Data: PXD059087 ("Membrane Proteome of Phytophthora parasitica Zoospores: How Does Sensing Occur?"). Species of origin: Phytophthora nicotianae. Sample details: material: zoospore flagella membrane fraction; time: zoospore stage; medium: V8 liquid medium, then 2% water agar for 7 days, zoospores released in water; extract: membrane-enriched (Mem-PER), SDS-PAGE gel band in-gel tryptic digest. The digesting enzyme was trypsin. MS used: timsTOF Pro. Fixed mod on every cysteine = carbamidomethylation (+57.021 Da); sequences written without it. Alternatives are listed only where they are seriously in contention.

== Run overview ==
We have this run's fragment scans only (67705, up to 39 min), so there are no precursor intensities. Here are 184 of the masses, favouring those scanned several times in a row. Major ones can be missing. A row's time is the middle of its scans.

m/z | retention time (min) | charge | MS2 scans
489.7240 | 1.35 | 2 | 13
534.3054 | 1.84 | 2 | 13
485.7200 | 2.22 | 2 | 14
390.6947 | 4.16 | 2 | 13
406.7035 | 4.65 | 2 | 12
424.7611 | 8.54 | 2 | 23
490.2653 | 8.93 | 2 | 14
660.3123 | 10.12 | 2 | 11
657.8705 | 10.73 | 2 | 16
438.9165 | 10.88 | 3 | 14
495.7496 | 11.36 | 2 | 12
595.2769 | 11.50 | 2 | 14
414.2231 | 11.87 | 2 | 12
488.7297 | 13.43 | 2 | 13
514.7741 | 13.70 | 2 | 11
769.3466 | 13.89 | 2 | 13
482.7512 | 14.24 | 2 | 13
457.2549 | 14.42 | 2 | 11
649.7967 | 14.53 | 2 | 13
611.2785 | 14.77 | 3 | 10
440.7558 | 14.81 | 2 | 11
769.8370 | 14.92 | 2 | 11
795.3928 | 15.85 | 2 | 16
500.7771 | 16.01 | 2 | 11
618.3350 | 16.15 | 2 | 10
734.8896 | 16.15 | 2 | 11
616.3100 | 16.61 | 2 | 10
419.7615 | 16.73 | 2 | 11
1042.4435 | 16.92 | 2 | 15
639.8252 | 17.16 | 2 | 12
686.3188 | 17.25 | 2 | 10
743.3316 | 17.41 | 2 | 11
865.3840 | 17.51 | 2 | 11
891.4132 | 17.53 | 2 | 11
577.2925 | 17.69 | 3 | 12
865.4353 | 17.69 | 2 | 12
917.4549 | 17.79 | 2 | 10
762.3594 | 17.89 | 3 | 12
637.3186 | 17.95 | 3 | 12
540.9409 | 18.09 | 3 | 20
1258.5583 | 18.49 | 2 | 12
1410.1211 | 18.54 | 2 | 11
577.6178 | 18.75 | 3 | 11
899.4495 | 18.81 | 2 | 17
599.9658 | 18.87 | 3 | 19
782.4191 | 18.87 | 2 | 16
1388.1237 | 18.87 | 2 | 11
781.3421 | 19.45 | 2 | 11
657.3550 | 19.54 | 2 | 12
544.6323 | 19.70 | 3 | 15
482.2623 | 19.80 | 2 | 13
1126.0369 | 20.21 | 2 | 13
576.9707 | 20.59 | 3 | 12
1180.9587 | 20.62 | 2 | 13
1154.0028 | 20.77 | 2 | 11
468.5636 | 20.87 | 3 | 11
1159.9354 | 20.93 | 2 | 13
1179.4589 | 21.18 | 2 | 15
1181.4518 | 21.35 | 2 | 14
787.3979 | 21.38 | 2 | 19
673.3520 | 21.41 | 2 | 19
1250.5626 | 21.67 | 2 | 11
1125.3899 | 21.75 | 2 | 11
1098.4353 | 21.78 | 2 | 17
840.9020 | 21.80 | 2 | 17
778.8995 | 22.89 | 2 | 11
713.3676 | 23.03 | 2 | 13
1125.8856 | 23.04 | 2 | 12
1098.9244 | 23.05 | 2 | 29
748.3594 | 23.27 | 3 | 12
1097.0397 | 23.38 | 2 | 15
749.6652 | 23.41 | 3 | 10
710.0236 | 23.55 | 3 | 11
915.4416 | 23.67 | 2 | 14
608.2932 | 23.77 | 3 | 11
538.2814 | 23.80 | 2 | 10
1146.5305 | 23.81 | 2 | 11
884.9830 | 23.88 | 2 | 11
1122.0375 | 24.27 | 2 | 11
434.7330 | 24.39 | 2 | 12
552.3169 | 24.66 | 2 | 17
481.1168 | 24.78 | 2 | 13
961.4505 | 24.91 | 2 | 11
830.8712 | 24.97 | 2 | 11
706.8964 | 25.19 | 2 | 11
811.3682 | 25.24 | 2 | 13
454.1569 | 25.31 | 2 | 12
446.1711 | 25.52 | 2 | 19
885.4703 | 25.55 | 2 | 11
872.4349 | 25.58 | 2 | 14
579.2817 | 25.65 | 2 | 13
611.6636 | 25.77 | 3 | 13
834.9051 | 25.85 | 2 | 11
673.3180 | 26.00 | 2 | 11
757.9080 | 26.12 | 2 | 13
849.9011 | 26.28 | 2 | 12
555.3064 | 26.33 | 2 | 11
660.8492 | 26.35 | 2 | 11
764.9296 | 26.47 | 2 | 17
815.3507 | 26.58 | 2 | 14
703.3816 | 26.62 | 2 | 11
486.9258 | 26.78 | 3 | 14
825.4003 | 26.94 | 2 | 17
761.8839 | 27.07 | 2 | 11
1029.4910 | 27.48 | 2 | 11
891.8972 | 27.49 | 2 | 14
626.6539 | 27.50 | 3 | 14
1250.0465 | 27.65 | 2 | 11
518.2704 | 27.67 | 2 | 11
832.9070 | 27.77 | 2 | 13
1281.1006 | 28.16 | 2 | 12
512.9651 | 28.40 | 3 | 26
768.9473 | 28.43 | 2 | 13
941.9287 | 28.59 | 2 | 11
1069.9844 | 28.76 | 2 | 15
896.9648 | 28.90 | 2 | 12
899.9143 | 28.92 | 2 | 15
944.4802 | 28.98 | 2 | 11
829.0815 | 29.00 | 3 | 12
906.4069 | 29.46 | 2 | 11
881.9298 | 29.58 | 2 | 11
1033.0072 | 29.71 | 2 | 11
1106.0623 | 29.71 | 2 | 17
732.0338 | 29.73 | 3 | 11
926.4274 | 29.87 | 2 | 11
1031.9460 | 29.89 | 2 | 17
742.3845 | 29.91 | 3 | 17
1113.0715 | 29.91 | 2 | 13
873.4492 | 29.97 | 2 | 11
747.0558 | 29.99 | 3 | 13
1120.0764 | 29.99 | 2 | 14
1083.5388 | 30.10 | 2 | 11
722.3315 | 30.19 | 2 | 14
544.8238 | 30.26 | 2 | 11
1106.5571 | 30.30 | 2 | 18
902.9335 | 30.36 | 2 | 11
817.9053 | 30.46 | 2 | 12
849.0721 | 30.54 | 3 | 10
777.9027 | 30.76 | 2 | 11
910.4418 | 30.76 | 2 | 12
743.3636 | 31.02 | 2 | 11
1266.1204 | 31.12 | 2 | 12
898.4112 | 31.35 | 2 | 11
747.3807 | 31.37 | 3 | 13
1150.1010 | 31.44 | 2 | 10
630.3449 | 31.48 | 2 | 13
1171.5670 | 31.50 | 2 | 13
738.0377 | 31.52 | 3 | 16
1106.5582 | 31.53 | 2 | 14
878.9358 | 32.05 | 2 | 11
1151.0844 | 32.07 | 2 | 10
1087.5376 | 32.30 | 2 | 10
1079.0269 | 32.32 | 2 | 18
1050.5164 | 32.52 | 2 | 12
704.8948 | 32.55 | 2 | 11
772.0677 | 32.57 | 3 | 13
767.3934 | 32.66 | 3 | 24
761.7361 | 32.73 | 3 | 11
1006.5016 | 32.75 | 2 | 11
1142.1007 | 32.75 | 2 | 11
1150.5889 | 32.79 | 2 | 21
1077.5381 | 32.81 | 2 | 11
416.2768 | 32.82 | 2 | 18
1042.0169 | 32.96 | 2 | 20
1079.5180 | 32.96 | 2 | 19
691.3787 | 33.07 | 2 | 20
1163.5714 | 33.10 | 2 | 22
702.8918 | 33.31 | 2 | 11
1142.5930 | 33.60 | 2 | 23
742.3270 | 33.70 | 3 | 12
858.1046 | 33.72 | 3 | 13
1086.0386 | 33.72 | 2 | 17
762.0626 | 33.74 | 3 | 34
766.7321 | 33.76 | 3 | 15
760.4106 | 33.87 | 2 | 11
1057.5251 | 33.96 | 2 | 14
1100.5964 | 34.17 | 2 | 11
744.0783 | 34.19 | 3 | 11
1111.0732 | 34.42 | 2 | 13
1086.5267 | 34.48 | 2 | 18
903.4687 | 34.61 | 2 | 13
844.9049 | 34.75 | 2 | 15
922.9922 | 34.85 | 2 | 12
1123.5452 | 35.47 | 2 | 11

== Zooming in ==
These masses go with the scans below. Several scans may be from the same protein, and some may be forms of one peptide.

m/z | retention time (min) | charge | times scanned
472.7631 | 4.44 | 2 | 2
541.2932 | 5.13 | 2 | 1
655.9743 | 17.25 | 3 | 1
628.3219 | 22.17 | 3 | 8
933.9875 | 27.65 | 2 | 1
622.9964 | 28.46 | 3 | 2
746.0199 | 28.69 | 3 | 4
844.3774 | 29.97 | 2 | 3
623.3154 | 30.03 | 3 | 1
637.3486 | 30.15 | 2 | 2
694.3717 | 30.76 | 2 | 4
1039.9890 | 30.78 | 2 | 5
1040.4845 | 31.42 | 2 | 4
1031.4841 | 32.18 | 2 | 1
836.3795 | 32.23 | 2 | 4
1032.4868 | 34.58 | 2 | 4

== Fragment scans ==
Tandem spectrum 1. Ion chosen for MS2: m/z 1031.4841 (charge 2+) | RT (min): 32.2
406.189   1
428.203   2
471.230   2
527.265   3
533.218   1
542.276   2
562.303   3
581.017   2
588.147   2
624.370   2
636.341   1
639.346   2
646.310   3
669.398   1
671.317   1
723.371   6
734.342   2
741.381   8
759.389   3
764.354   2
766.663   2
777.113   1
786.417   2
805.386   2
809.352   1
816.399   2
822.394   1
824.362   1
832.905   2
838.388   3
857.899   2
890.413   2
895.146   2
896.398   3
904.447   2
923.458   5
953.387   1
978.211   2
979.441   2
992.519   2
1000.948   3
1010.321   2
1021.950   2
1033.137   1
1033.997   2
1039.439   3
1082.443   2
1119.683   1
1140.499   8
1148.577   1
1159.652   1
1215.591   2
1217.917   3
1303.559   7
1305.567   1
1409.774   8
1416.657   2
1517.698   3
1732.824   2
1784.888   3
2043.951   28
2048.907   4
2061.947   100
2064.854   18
Peak annotations: prec+ (2061.947), b8-H2O+ (741.381), y10+ (1140.499), y11+ (1303.559), y13+ (1517.698), b7+ (646.310), y9+ (1039.439), b8+ (759.389), b9-H2O+ (904.447), y12+ (1416.657), y18-NH3++ (979.441), b13-NH3+ (1305.567)
Top candidate: SIASDATLYTDSN[-17.0265]GLEFM[+15.9949]K
Confidence in the match: speculative, 30%

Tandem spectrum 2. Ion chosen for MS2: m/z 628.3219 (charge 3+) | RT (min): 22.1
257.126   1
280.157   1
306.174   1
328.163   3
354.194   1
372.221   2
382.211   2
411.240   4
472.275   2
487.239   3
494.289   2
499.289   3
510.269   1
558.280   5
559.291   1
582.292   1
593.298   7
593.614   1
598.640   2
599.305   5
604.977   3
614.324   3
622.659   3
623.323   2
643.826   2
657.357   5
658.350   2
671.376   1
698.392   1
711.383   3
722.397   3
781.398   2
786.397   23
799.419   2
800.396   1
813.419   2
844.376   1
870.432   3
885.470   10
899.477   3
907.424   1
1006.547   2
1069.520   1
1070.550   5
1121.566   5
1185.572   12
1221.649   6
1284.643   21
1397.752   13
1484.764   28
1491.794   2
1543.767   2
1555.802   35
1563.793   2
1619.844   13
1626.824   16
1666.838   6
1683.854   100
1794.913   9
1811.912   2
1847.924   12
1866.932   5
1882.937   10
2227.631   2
Peak annotations: y16+ (1683.854), y14+ (1555.802), y13+ (1484.764), y6+ (786.397), y11+ (1284.643), y15+ (1626.824), y12+ (1397.752), y10+ (1185.572), y7+ (885.470), y17-NH3+ (1794.913), y10++ (593.298), y16-NH3+ (1666.838), b7+ (599.305), y5+ (657.357), y9+ (1070.550), y4+ (558.280), y3+ (411.240), b10+ (870.432), y6-CH4SO+ (722.397), prec-NH3+++ (622.659), b4+ (328.163), y14-CH4SO+ (1491.794), y17+ (1811.912), y9-CH4SO+ (1006.547), y4-CH4SO+ (494.289), b9+ (813.419), b8+ (698.392), b7-NH3+ (582.292), b3+ (257.126)
Top candidate: AQGAASLVDGQVEVM[+15.9949]VHR
Confidence in the match: firm, 99%

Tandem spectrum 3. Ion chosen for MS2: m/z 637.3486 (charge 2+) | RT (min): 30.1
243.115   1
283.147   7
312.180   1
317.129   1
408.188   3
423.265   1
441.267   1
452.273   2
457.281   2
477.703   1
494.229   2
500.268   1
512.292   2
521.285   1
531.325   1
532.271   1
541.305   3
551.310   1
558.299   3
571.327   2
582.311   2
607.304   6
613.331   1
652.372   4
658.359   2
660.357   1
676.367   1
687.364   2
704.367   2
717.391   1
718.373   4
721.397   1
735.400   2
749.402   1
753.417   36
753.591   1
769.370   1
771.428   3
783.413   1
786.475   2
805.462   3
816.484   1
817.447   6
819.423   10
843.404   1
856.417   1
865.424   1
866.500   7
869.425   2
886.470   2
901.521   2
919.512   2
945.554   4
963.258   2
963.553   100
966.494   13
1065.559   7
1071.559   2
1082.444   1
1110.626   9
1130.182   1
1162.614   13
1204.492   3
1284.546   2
Peak annotations: y9+ (963.553), y7+ (753.417), y10+ (1110.626), y8+ (866.500), a2+ (283.147), y9-H2O+ (945.554), y6+ (652.372), b3+ (408.188), y7-H2O+ (735.400), b4+ (521.285), y5+ (551.310), y3+ (423.265)
Top candidate: YFPITTGAYIK
Confidence in the match: firm, 99%

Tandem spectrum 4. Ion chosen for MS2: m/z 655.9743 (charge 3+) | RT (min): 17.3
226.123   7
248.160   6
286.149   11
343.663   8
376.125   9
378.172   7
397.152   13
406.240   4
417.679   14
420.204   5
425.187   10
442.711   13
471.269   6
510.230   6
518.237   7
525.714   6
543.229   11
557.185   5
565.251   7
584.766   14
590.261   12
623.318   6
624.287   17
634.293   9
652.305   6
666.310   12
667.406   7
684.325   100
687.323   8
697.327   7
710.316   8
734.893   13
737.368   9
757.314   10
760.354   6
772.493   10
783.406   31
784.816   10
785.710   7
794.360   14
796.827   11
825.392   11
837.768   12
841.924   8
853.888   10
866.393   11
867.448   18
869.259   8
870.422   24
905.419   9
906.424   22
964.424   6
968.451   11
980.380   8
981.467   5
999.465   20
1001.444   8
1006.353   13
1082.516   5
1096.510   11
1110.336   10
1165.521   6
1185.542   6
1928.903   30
Peak annotations: y6+ (684.325), y8+ (870.422), y9+ (999.465), y6-H2O+ (666.310), b8+ (866.393), b10+ (1096.510), b8-NH3++ (425.187), b7+ (737.368), y16++ (905.419), b3-H2O+ (226.123), b11-H2O+ (1165.521), b6+ (623.318), y2+ (248.160), b5+ (510.230), y9-H2O+ (981.467), y10-H2O+ (1082.516)
Top candidate: GVSEHLNETESVYDSATK
Confidence in the match: firm, 99%

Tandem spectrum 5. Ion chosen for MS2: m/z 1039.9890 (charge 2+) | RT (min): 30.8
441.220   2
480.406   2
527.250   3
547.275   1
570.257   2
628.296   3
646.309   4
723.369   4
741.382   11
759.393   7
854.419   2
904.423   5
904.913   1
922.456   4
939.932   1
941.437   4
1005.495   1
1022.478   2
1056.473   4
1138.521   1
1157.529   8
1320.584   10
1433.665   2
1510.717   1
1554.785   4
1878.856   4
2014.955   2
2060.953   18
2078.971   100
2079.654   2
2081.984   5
Peak annotations: prec+ (2078.971), b8-H2O+ (741.382), y11+ (1320.584), y10+ (1157.529), b8+ (759.393), b9+ (922.456), y9+ (1056.473), b7+ (646.309), y17+ (1878.856), y8+ (941.437), b7-H2O+ (628.296), b6-H2O+ (527.250), y12+ (1433.665), y4+ (570.257), y3+ (441.220), y7+ (854.419), b10-H2O+ (1005.495), y17++ (939.932)
Top candidate: SIASDATLYTDSNGLEFM[+15.9949]K
Confidence in the match: firm, 99%

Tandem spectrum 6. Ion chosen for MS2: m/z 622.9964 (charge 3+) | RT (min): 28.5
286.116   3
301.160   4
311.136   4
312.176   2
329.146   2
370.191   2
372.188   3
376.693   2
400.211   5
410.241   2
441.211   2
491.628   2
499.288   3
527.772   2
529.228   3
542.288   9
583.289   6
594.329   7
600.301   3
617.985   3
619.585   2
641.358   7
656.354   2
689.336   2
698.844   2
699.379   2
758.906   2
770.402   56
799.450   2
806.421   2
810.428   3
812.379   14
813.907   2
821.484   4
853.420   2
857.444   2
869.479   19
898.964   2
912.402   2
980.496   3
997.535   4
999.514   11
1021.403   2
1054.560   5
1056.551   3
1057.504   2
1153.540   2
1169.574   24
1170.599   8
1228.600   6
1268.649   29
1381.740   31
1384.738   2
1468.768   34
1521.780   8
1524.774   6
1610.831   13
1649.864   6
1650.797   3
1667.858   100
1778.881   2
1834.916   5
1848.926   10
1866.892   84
Relative to scan 2, the neutral mass is about 15.98 Da lighter. Moved by the same mass: that scan's y7+ to 869.479, y9+ to 1054.560, y10+ to 1169.574, y11+ to 1268.649, y13+ to 1468.768.
Peak annotations: y16+ (1667.858), y6+ (770.402), y13+ (1468.768), y12+ (1381.740), y11+ (1268.649), y10+ (1169.574), y7+ (869.479), y15+ (1610.831), y4+ (542.288), y14-H2O+ (1521.780), y5+ (641.358), y16-H2O+ (1649.864), y9+ (1054.560), y8+ (997.535), b4-NH3+ (311.136), b11-H2O+ (980.496), y16-NH3+ (1650.797), y17-NH3+ (1778.881), y6-H2O++ (376.693), y2+ (312.176), y9++ (527.772), b10-NH3+ (853.420)
Top candidate: AQGAASLVDGQVEVMVHR
Confidence in the match: good, 90%

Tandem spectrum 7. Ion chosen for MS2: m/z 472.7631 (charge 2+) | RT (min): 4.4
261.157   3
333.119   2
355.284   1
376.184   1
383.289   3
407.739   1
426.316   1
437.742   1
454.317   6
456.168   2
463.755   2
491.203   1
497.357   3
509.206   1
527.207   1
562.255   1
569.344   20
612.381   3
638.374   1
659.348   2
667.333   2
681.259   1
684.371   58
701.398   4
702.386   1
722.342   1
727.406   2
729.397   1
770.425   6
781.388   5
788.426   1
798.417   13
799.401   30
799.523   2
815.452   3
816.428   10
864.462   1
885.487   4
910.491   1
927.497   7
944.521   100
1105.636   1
Peak annotations: prec+ (944.521), b6+ (684.371), b5+ (569.344), b7+ (798.417), a7+ (770.425), b4+ (454.317), b7-NH3+ (781.388), y2+ (261.157), prec-H2O++ (463.755), y7+ (788.426), y5+ (562.255), a3+ (355.284), y3+ (376.184)
Top candidate: RLLADDNK
Confidence in the match: firm, 99%

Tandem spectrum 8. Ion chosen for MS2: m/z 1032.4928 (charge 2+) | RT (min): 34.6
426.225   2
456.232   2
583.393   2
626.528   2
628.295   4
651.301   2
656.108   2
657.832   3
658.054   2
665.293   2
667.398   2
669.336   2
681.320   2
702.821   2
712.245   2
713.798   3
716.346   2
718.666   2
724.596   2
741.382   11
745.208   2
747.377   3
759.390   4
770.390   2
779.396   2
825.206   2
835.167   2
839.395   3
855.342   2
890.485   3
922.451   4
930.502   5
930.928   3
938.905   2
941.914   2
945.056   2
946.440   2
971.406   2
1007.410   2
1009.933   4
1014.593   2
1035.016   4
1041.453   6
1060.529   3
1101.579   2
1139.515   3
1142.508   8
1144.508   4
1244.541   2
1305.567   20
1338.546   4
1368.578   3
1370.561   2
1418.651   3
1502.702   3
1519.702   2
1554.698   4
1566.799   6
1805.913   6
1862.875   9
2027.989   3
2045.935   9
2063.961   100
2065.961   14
Against scan 5, this peptide measures about 14.99 Da lighter. The peaks in common include that scan's b8+ and b9+. Moved by the same mass: that scan's y11+ to 1305.567, y12+ to 1418.651.
Peak annotations: prec+ (2063.961), y11+ (1305.567), b8-H2O+ (741.382), y10+ (1142.508), y9+ (1041.453), b8+ (759.390), b7-H2O+ (628.295), b9+ (922.451), y12+ (1418.651), y7+ (839.395), y13+ (1519.702)
Top candidate: SIASDATLYTDSN[+0.9840]GLEFMK
Confidence in the match: fair, 70%

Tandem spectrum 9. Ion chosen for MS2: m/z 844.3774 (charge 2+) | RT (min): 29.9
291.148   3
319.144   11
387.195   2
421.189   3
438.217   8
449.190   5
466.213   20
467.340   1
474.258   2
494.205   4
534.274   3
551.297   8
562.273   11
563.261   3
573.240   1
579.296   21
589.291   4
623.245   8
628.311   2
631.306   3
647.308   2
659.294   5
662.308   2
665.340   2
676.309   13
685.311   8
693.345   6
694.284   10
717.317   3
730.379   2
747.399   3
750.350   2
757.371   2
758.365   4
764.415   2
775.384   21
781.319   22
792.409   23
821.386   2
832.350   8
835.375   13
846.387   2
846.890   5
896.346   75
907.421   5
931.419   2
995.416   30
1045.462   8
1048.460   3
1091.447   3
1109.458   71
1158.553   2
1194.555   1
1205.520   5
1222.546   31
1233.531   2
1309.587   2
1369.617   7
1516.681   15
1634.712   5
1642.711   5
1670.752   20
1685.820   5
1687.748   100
Peak annotations: prec+ (1687.748), y8+ (896.346), y10+ (1109.458), y11+ (1222.546), y9+ (995.416), b7+ (792.409), y7+ (781.319), b7-NH3+ (775.384), b5+ (579.296), b4+ (466.213), y13+ (1516.681), b6-NH3+ (676.309), prec-H2O++ (835.375), b5-NH3+ (562.273), b3+ (319.144), y6+ (694.284), y12++ (685.311), a4+ (438.217), y5+ (623.245), y8-CH4SO+ (832.350), y10-CH4SO+ (1045.462), a5+ (551.297), y12+ (1369.617), b6+ (693.345), y11-NH3+ (1205.520), b4-NH3+ (449.190), y4+ (494.205), y10-H2O+ (1091.447), y7-CH4SO+ (717.317), a3+ (291.148), y11-CH4SO+ (1158.553), a7+ (764.415), a6+ (665.340), y9-CH4SO+ (931.419), b12+ (1309.587), b11+ (1194.555)
Top candidate: GNFFINVDSAEDGM[+15.9949]R
Confidence in the match: firm, 99%

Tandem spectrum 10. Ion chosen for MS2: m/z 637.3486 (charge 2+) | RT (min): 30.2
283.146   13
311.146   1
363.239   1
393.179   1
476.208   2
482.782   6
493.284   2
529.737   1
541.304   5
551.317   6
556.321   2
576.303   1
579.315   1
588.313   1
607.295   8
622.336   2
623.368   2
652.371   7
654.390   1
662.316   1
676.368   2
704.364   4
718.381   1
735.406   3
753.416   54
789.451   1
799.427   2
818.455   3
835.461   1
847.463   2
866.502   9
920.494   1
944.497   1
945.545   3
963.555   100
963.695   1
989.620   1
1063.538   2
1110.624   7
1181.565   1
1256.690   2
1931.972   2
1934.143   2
Same precursor as scan 3 and at about the same time. Shared peaks include that scan's y5+, y6+, y7+, y8+, y9+ and y10+.
Peak annotations: y9+ (963.555), y7+ (753.416), a2+ (283.146), y8+ (866.502), y6+ (652.371), y10+ (1110.624), y5+ (551.317), internal PITTGA (541.304), y7-H2O+ (735.406), y9-H2O+ (945.545), internal TGAY (393.179)
Top candidate: YFPITTGAYIK
Confidence in the match: firm, 99%

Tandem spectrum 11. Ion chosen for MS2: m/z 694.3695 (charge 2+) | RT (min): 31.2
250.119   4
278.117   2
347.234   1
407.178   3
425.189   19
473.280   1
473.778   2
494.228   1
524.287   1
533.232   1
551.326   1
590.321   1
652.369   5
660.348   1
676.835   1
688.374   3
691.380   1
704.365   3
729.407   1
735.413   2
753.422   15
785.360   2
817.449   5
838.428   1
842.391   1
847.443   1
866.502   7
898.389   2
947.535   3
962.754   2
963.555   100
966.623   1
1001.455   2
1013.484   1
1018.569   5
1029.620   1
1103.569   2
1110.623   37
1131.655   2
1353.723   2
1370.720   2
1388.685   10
Against scan 3, this peptide measures about 114.04 Da heavier. Recurring here: that scan's y6+, y7+, y8+, y9+ and y10+.
Peak annotations: y9+ (963.555), y10+ (1110.623), b3+ (425.189), y7+ (753.422), y8+ (866.502), y6+ (652.369), a2+ (250.119), b3-H2O+ (407.178), y9-NH3++ (473.778), b2+ (278.117), y7-H2O+ (735.413), y5+ (551.326), y9-H2O++ (473.280)
Top candidate: NYFPITTGAYIK
Confidence in the match: firm, 99%

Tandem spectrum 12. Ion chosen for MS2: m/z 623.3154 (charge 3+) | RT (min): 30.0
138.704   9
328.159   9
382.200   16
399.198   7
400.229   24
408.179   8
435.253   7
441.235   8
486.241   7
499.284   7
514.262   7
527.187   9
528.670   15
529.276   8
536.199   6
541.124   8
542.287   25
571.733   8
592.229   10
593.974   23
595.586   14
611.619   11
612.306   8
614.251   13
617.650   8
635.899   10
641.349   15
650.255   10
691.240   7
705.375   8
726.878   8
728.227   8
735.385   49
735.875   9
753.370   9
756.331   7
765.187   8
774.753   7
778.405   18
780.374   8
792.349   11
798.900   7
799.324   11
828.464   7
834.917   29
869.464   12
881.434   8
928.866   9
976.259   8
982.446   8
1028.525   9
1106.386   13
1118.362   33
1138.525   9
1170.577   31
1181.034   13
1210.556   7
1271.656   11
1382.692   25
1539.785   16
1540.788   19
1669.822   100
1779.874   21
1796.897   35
Against scan 6, this peptide measures about 0.96 Da heavier. Recurring here: that scan's y4+, y5+ and y7+. Moved by the same mass: scan 6's y12+ to 1382.692.
Peak annotations: y13++ (735.385), y17+ (1796.897), y10+ (1170.577), y16++ (834.917), y4+ (542.287), y12+ (1382.692), y17-NH3+ (1779.874), y14+ (1540.788), y5+ (641.349), y7+ (869.464), y6-NH3+ (753.370), b4+ (328.159), b11-NH3+ (982.446), prec-NH3+++ (617.650), b5+ (399.198), b13-NH3+ (1210.556)
Top candidate: AQGAASLVDGQ[+0.9840]VEVMVHR
Confidence in the match: good, 85%

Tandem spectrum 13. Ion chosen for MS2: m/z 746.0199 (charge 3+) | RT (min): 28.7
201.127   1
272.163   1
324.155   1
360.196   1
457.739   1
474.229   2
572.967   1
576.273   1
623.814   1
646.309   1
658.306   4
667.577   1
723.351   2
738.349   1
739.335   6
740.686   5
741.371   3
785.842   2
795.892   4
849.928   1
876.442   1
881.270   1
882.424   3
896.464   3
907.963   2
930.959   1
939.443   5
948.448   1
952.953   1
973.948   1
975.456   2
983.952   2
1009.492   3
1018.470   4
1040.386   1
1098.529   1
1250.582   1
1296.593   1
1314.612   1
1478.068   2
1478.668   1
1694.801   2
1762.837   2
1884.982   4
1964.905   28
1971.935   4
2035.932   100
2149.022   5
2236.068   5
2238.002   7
Compared with scan 5, the neutral mass is about 157.07 Da heavier. Recurring here: that scan's b7+. Moved by the same mass, divided by the ion's charge: scan 5's y8+ to 1098.529 (y9+ here), y10+ to 1314.612 (y11+ here), y17+ to 2035.932 (y18+ here), y17++ to 1018.470 (y18++ here).
Peak annotations: y18+ (2035.932), y17+ (1964.905), y12++ (739.335), y16++ (939.443), prec+ (2236.068), y19+ (2149.022), y18++ (1018.470), y18-CH4SO+ (1971.935), y13++ (795.892), y7+ (896.464), b8-H2O+ (741.371), b5+ (474.229), y15+ (1762.837), b2+ (201.127), y17-H2O++ (973.948), y11+ (1314.612), b7+ (646.309), b3+ (272.163), y11-H2O+ (1296.593), y9+ (1098.529)
Top candidate: SIASDATLYTDSN[+0.9840]GLEFM[+15.9949]KR
Confidence in the match: good, 95%

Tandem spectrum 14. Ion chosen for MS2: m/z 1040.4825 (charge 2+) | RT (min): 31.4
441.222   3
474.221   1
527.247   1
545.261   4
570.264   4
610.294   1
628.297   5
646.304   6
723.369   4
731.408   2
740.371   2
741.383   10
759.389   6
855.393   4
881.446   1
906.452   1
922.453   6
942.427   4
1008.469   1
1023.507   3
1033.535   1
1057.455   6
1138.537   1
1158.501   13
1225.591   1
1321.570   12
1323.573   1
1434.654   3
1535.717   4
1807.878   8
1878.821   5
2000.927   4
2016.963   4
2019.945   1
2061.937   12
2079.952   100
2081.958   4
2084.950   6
Relative to scan 5, this peptide measures about 0.99 Da heavier. Shared peaks include that scan's b7+, b8+, b9+, y3+ and y4+. Moved by the same mass: that scan's y7+ to 855.393, y8+ to 942.427, y9+ to 1057.455, y10+ to 1158.501, y11+ to 1321.570.
Peak annotations: prec+ (2079.952), y10+ (1158.501), y11+ (1321.570), b8-H2O+ (741.383), b8+ (759.389), b7+ (646.304), b9+ (922.453), y9+ (1057.455), b7-H2O+ (628.297), y4+ (570.264), y8+ (942.427), y7+ (855.393), b6+ (545.261), y13+ (1535.717), y12+ (1434.654), b10+ (1023.507), y3+ (441.222), y6+ (740.371), b6-H2O+ (527.247), b11+ (1138.537), b13-NH3+ (1323.573), b5+ (474.221)
Top candidate: SIASDATLYTDSN[+0.9840]GLEFM[+15.9949]K
Confidence in the match: firm, 99%

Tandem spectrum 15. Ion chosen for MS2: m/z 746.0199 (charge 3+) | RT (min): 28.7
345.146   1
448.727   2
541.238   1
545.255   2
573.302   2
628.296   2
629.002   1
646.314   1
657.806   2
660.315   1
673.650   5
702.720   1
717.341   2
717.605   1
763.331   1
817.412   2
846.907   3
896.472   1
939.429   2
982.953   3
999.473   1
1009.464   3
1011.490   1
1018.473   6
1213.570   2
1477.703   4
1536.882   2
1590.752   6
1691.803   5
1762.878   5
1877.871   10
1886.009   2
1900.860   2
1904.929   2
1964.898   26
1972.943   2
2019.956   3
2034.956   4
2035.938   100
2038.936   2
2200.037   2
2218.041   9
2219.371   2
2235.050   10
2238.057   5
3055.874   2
The same precursor as scan 13 and at about the same time. The peaks in common include scan 13's b7+, y7+, y16++, y17+, y18+ and y18++.
Peak annotations: y18+ (2035.938), y17+ (1964.898), y16+ (1877.871), y18++ (1018.473), y13+ (1590.752), y14+ (1691.803), y17++ (982.953), y18-H2O++ (1009.464), y10+ (1213.570), y16++ (939.429), b6+ (545.255), y11++ (657.806), b7-H2O+ (628.296), y7+ (896.472), y8+ (1011.490), b7+ (646.314)
Top candidate: SIASDATLYTDSN[+0.9840]GLEFM[+15.9949]KR
Confidence in the match: good, 90%

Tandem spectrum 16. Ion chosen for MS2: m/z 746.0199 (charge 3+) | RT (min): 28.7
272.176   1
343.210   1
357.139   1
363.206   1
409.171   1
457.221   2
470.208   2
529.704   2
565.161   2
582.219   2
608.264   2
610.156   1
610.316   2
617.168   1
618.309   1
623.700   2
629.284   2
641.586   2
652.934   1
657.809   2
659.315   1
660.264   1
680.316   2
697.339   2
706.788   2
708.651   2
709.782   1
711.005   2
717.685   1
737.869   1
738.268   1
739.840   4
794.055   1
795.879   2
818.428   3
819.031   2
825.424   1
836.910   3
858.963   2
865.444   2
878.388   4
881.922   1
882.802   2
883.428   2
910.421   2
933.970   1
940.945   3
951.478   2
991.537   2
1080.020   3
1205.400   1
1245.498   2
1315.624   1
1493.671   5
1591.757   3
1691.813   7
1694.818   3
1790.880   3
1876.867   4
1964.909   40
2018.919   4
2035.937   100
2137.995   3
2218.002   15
Peak annotations: no assignments
Top candidate: unknown

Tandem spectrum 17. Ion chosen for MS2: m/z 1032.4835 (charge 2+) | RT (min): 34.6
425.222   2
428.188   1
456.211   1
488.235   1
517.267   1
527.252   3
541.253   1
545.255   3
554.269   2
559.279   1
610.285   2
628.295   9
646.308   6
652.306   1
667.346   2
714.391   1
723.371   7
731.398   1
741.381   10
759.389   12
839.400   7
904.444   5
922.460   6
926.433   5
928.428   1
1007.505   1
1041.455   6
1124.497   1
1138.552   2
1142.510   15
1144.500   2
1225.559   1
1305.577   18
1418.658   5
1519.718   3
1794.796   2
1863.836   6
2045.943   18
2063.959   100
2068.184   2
Against scan 14, this peptide measures about 16.00 Da lighter. Recurring here: that scan's b6+, b7+, b8+ and b9+. Shifted by that mass: scan 14's y3+ to 425.222, y4+ to 554.269, y7+ to 839.400, y8+ to 926.433, y9+ to 1041.455.
Peak annotations: prec+ (2063.959), y11+ (1305.577), y10+ (1142.510), b8+ (759.389), b8-H2O+ (741.381), b7-H2O+ (628.295), y7+ (839.400), y9+ (1041.455), b7+ (646.308), y17+ (1863.836), b9+ (922.460), b9-H2O+ (904.444), y8+ (926.433), y12+ (1418.658), b6-H2O+ (527.252), b6+ (545.255), y13+ (1519.718), y4+ (554.269), y3+ (425.222), y5+ (667.346), a6+ (517.267), b12+ (1225.559), a8+ (731.398), y10-H2O+ (1124.497), b5-H2O+ (456.211)
Top candidate: SIASDATLYTDSN[+0.9840]GLEFMK
Confidence in the match: good, 95%

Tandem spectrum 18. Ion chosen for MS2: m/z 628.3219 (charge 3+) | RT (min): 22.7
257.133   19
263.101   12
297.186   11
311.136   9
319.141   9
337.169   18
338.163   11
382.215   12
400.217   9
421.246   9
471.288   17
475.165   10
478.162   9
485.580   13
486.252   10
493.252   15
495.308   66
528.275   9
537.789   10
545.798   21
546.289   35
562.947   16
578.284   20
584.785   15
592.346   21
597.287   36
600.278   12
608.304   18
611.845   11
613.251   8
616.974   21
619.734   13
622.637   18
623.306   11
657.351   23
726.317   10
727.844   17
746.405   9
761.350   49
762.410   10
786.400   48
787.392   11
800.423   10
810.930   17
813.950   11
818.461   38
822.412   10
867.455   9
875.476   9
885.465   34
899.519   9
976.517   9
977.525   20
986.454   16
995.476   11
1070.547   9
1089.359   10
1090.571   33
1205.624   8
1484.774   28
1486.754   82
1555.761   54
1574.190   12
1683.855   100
The same precursor as scan 2. Recurring here: that scan's y5+, y6+, y7+, y9+, y13+ and y16+.
Peak annotations: y16+ (1683.855), y6+ (786.400), y7+ (885.465), y13+ (1484.774), y5+ (657.351), prec-NH3+++ (622.637), y10-NH3++ (584.785), y7-H2O+ (867.455), y9+ (1070.547), b4-NH3+ (311.136)
Top candidate: AQGAASLVDGQVEVM[+15.9949]VHR
Confidence in the match: good, 90%
Likely interfering peptide: RLPQPPEGTNF, charge 2, m/z 628.32; its peaks: b4+ (495.308), y7+ (761.350), b7+ (818.461), b8+ (875.476), b10+ (1090.571)

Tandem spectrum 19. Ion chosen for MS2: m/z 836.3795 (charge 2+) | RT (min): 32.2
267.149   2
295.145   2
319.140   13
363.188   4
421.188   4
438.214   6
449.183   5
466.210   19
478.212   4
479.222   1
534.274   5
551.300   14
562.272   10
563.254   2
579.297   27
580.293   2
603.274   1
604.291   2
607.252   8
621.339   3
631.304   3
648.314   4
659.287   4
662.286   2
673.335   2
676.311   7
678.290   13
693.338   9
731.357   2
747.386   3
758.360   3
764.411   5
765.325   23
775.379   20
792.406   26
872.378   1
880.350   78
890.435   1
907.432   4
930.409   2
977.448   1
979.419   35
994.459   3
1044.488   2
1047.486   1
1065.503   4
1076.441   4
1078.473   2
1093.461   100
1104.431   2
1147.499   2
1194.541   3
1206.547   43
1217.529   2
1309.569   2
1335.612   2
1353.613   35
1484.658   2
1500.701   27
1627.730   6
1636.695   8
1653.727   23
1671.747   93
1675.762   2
Against scan 9, the neutral mass is about 16.00 Da lighter. Recurring here: that scan's b3+, b4+, b5+, b6+, b7+, b11+ and b12+. Shifted by that mass: scan 9's y4+ to 478.212, y5+ to 607.252, y6+ to 678.290, y7+ to 765.325, y8+ to 880.350.
Peak annotations: y10+ (1093.461), prec+ (1671.747), y8+ (880.350), y11+ (1206.547), y9+ (979.419), y12+ (1353.613), b5+ (579.297), b7+ (792.406), y7+ (765.325), b7-NH3+ (775.379), b4+ (466.210), a5+ (551.300), y6+ (678.290), b3+ (319.140), b5-NH3+ (562.272), b6+ (693.338), y5+ (607.252), b6-NH3+ (676.311), a4+ (438.214), a7+ (764.411), b4-NH3+ (449.183), b8+ (907.432), y4+ (478.212), y10-NH3+ (1076.441), b10+ (1065.503), b9+ (994.459), b11+ (1194.541), y12-H2O+ (1335.612), internal FF-CO (267.149), internal FF (295.145), b12+ (1309.569), b9-NH3+ (977.448), b10-H2O+ (1047.486)
Top candidate: GNFFINVDSAEDGMR
Confidence in the match: firm, 99%

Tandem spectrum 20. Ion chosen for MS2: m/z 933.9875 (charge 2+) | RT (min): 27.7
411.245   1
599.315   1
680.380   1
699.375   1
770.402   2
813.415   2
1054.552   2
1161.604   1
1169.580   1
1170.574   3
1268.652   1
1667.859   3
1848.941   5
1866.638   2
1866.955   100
Same neutral mass as scan 6, in a different charge state. Shared peaks include scan 6's y6+, y9+, y10+, y11+ and y16+.
Peak annotations: prec+ (1866.955), y16+ (1667.859), y9+ (1054.552), b9+ (813.415), y6+ (770.402), b8-H2O+ (680.380), y10+ (1169.580), y3+ (411.245), b7+ (599.315), y11+ (1268.652)
Top candidate: AQGAASLVDGQVEVMVHR
Confidence in the match: good, 90%

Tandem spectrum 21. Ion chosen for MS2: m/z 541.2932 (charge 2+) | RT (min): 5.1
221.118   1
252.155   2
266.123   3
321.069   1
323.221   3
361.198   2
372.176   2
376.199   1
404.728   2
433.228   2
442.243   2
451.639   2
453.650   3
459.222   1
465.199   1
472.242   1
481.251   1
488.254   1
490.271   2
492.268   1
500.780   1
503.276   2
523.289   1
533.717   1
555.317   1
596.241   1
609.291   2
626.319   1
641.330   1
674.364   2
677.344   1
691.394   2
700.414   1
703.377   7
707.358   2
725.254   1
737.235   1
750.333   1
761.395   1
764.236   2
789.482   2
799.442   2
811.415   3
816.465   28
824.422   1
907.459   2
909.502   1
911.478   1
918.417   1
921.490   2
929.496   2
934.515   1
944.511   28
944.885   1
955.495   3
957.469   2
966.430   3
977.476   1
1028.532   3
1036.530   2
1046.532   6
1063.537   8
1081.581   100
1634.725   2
Peak annotations: prec+ (1081.581), y7+ (816.465), y8+ (944.511), y6+ (703.377), b2+ (266.123), b6-NH3+ (674.364), y7-NH3+ (799.442), b6+ (691.394), b8+ (907.459), b3-H2O+ (361.198), y4+ (490.271), y4-H2O+ (472.242)
Top candidate: HQLNVVTDR
Confidence in the match: firm, 99%

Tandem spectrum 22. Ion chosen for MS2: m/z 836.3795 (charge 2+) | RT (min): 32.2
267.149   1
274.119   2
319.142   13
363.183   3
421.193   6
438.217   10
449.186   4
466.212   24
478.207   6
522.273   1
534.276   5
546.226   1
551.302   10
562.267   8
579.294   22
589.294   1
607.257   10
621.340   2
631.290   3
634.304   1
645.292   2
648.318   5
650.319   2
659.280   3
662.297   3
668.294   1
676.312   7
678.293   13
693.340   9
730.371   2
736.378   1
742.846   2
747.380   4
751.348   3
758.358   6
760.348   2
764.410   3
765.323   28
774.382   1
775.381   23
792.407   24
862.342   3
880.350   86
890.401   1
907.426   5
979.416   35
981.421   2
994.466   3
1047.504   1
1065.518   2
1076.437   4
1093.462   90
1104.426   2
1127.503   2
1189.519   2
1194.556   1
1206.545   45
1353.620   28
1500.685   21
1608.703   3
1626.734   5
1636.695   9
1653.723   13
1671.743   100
Same precursor as scan 19 and at about the same time. Shared peaks include that scan's y5+, y6+, y7+, y8+, y9+, y10+, y11+ and y12+.
Peak annotations: prec+ (1671.743), y10+ (1093.462), y8+ (880.350), y11+ (1206.545), y9+ (979.416), y12+ (1353.620), y7+ (765.323), b4+ (466.212), b7+ (792.407), b7-NH3+ (775.381), b5+ (579.294), y13+ (1500.685), y6+ (678.293), b3+ (319.142), a5+ (551.302), y5+ (607.257), a4+ (438.217), b6+ (693.340), b5-NH3+ (562.267), b6-NH3+ (676.312), y4+ (478.207), b8+ (907.426), b4-NH3+ (449.186), y10-NH3+ (1076.437), a7+ (764.410), b9+ (994.466), y8-H2O+ (862.342), y3+ (363.183), b10+ (1065.518), y11-NH3+ (1189.519), b10-H2O+ (1047.504), internal NFFI (522.273), b11+ (1194.556), b8-NH3+ (890.401)
Top candidate: GNFFINVDSAEDGMR
Confidence in the match: firm, 99%

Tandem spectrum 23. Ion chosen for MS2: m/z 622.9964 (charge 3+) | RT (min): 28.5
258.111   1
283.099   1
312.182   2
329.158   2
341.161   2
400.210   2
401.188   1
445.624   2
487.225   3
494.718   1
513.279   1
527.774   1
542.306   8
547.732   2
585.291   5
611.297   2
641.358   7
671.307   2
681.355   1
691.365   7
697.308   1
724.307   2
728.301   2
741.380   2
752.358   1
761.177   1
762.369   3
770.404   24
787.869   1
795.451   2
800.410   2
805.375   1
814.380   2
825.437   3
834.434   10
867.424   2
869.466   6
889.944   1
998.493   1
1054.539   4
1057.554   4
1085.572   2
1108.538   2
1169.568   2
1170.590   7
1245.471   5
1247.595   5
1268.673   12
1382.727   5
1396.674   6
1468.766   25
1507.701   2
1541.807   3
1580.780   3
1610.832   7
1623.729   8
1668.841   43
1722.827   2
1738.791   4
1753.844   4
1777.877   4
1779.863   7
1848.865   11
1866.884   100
Same precursor as scan 6 and at about the same time. Shared peaks include scan 6's y5+, y6+, y7+, y9+, y9++, y10+, y13+ and y15+.
Peak annotations: y13+ (1468.766), y6+ (770.404), y16++ (834.434), y12++ (691.365), y15+ (1610.832), y5+ (641.358), y7+ (869.466), y10++ (585.291), y9+ (1054.539), y17-H2O+ (1777.877), y16-H2O++ (825.437), y10+ (1169.568), y2+ (312.182), b11+ (998.493), y17-NH3++ (889.944), b8-NH3+ (681.355), y9++ (527.774)
Top candidate: AQGAASLVDGQVEVMVHR
Confidence in the match: good, 90%

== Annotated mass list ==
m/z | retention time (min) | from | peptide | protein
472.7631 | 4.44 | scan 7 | RLLADDNK | Alpha-mannosidase (W2L8Z6)
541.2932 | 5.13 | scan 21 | HQLNVVTDR | Alpha-mannosidase (W2L8Z6)
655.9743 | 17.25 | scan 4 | GVSEHLNETESVYDSATK | Alpha-mannosidase (W2L8Z6)
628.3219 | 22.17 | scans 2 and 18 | AQGAASLVDGQVEVM[+15.9949]VHR | Alpha-mannosidase (W2L8Z6)
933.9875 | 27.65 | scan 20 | AQGAASLVDGQVEVMVHR | Alpha-mannosidase (W2L8Z6)
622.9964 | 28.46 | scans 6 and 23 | AQGAASLVDGQVEVMVHR | Alpha-mannosidase (W2L8Z6)
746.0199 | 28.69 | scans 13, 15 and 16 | SIASDATLYTDSN[+0.9840]GLEFM[+15.9949]KR | Alpha-mannosidase (W2L8Z6)
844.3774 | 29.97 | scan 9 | GNFFINVDSAEDGM[+15.9949]R | Alpha-mannosidase (W2L8Z6)
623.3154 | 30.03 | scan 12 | AQGAASLVDGQ[+0.9840]VEVMVHR | Alpha-mannosidase (W2L8Z6)
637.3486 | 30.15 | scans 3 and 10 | YFPITTGAYIK | Alpha-mannosidase (W2L8Z6)
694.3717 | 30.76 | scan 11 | NYFPITTGAYIK | Alpha-mannosidase (W2L8Z6)
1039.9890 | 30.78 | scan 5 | SIASDATLYTDSNGLEFM[+15.9949]K | Alpha-mannosidase (W2L8Z6)
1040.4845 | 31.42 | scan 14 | SIASDATLYTDSN[+0.9840]GLEFM[+15.9949]K | Alpha-mannosidase (W2L8Z6)
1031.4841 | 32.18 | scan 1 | SIASDATLYTDSN[-17.0265]GLEFM[+15.9949]K (only a guess) | Alpha-mannosidase (W2L8Z6), if the peptide is right
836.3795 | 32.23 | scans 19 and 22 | GNFFINVDSAEDGMR | Alpha-mannosidase (W2L8Z6)
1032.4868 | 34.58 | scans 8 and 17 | SIASDATLYTDSN[+0.9840]GLEFMK | Alpha-mannosidase (W2L8Z6)

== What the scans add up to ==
- Scans 2, 3, 4, 5, 6, 7, 9, 10, 11, 12, 13, 14, 15, 17, 18, 19, 20, 21, 22 and 23: 9 peptides of Alpha-mannosidase (L917_08049, W2L8Z6). These scans cover residues 726-745, 767-778, 782-834 and 845-859 of its 1043 residues. Scans 1 and 8 may belong here too.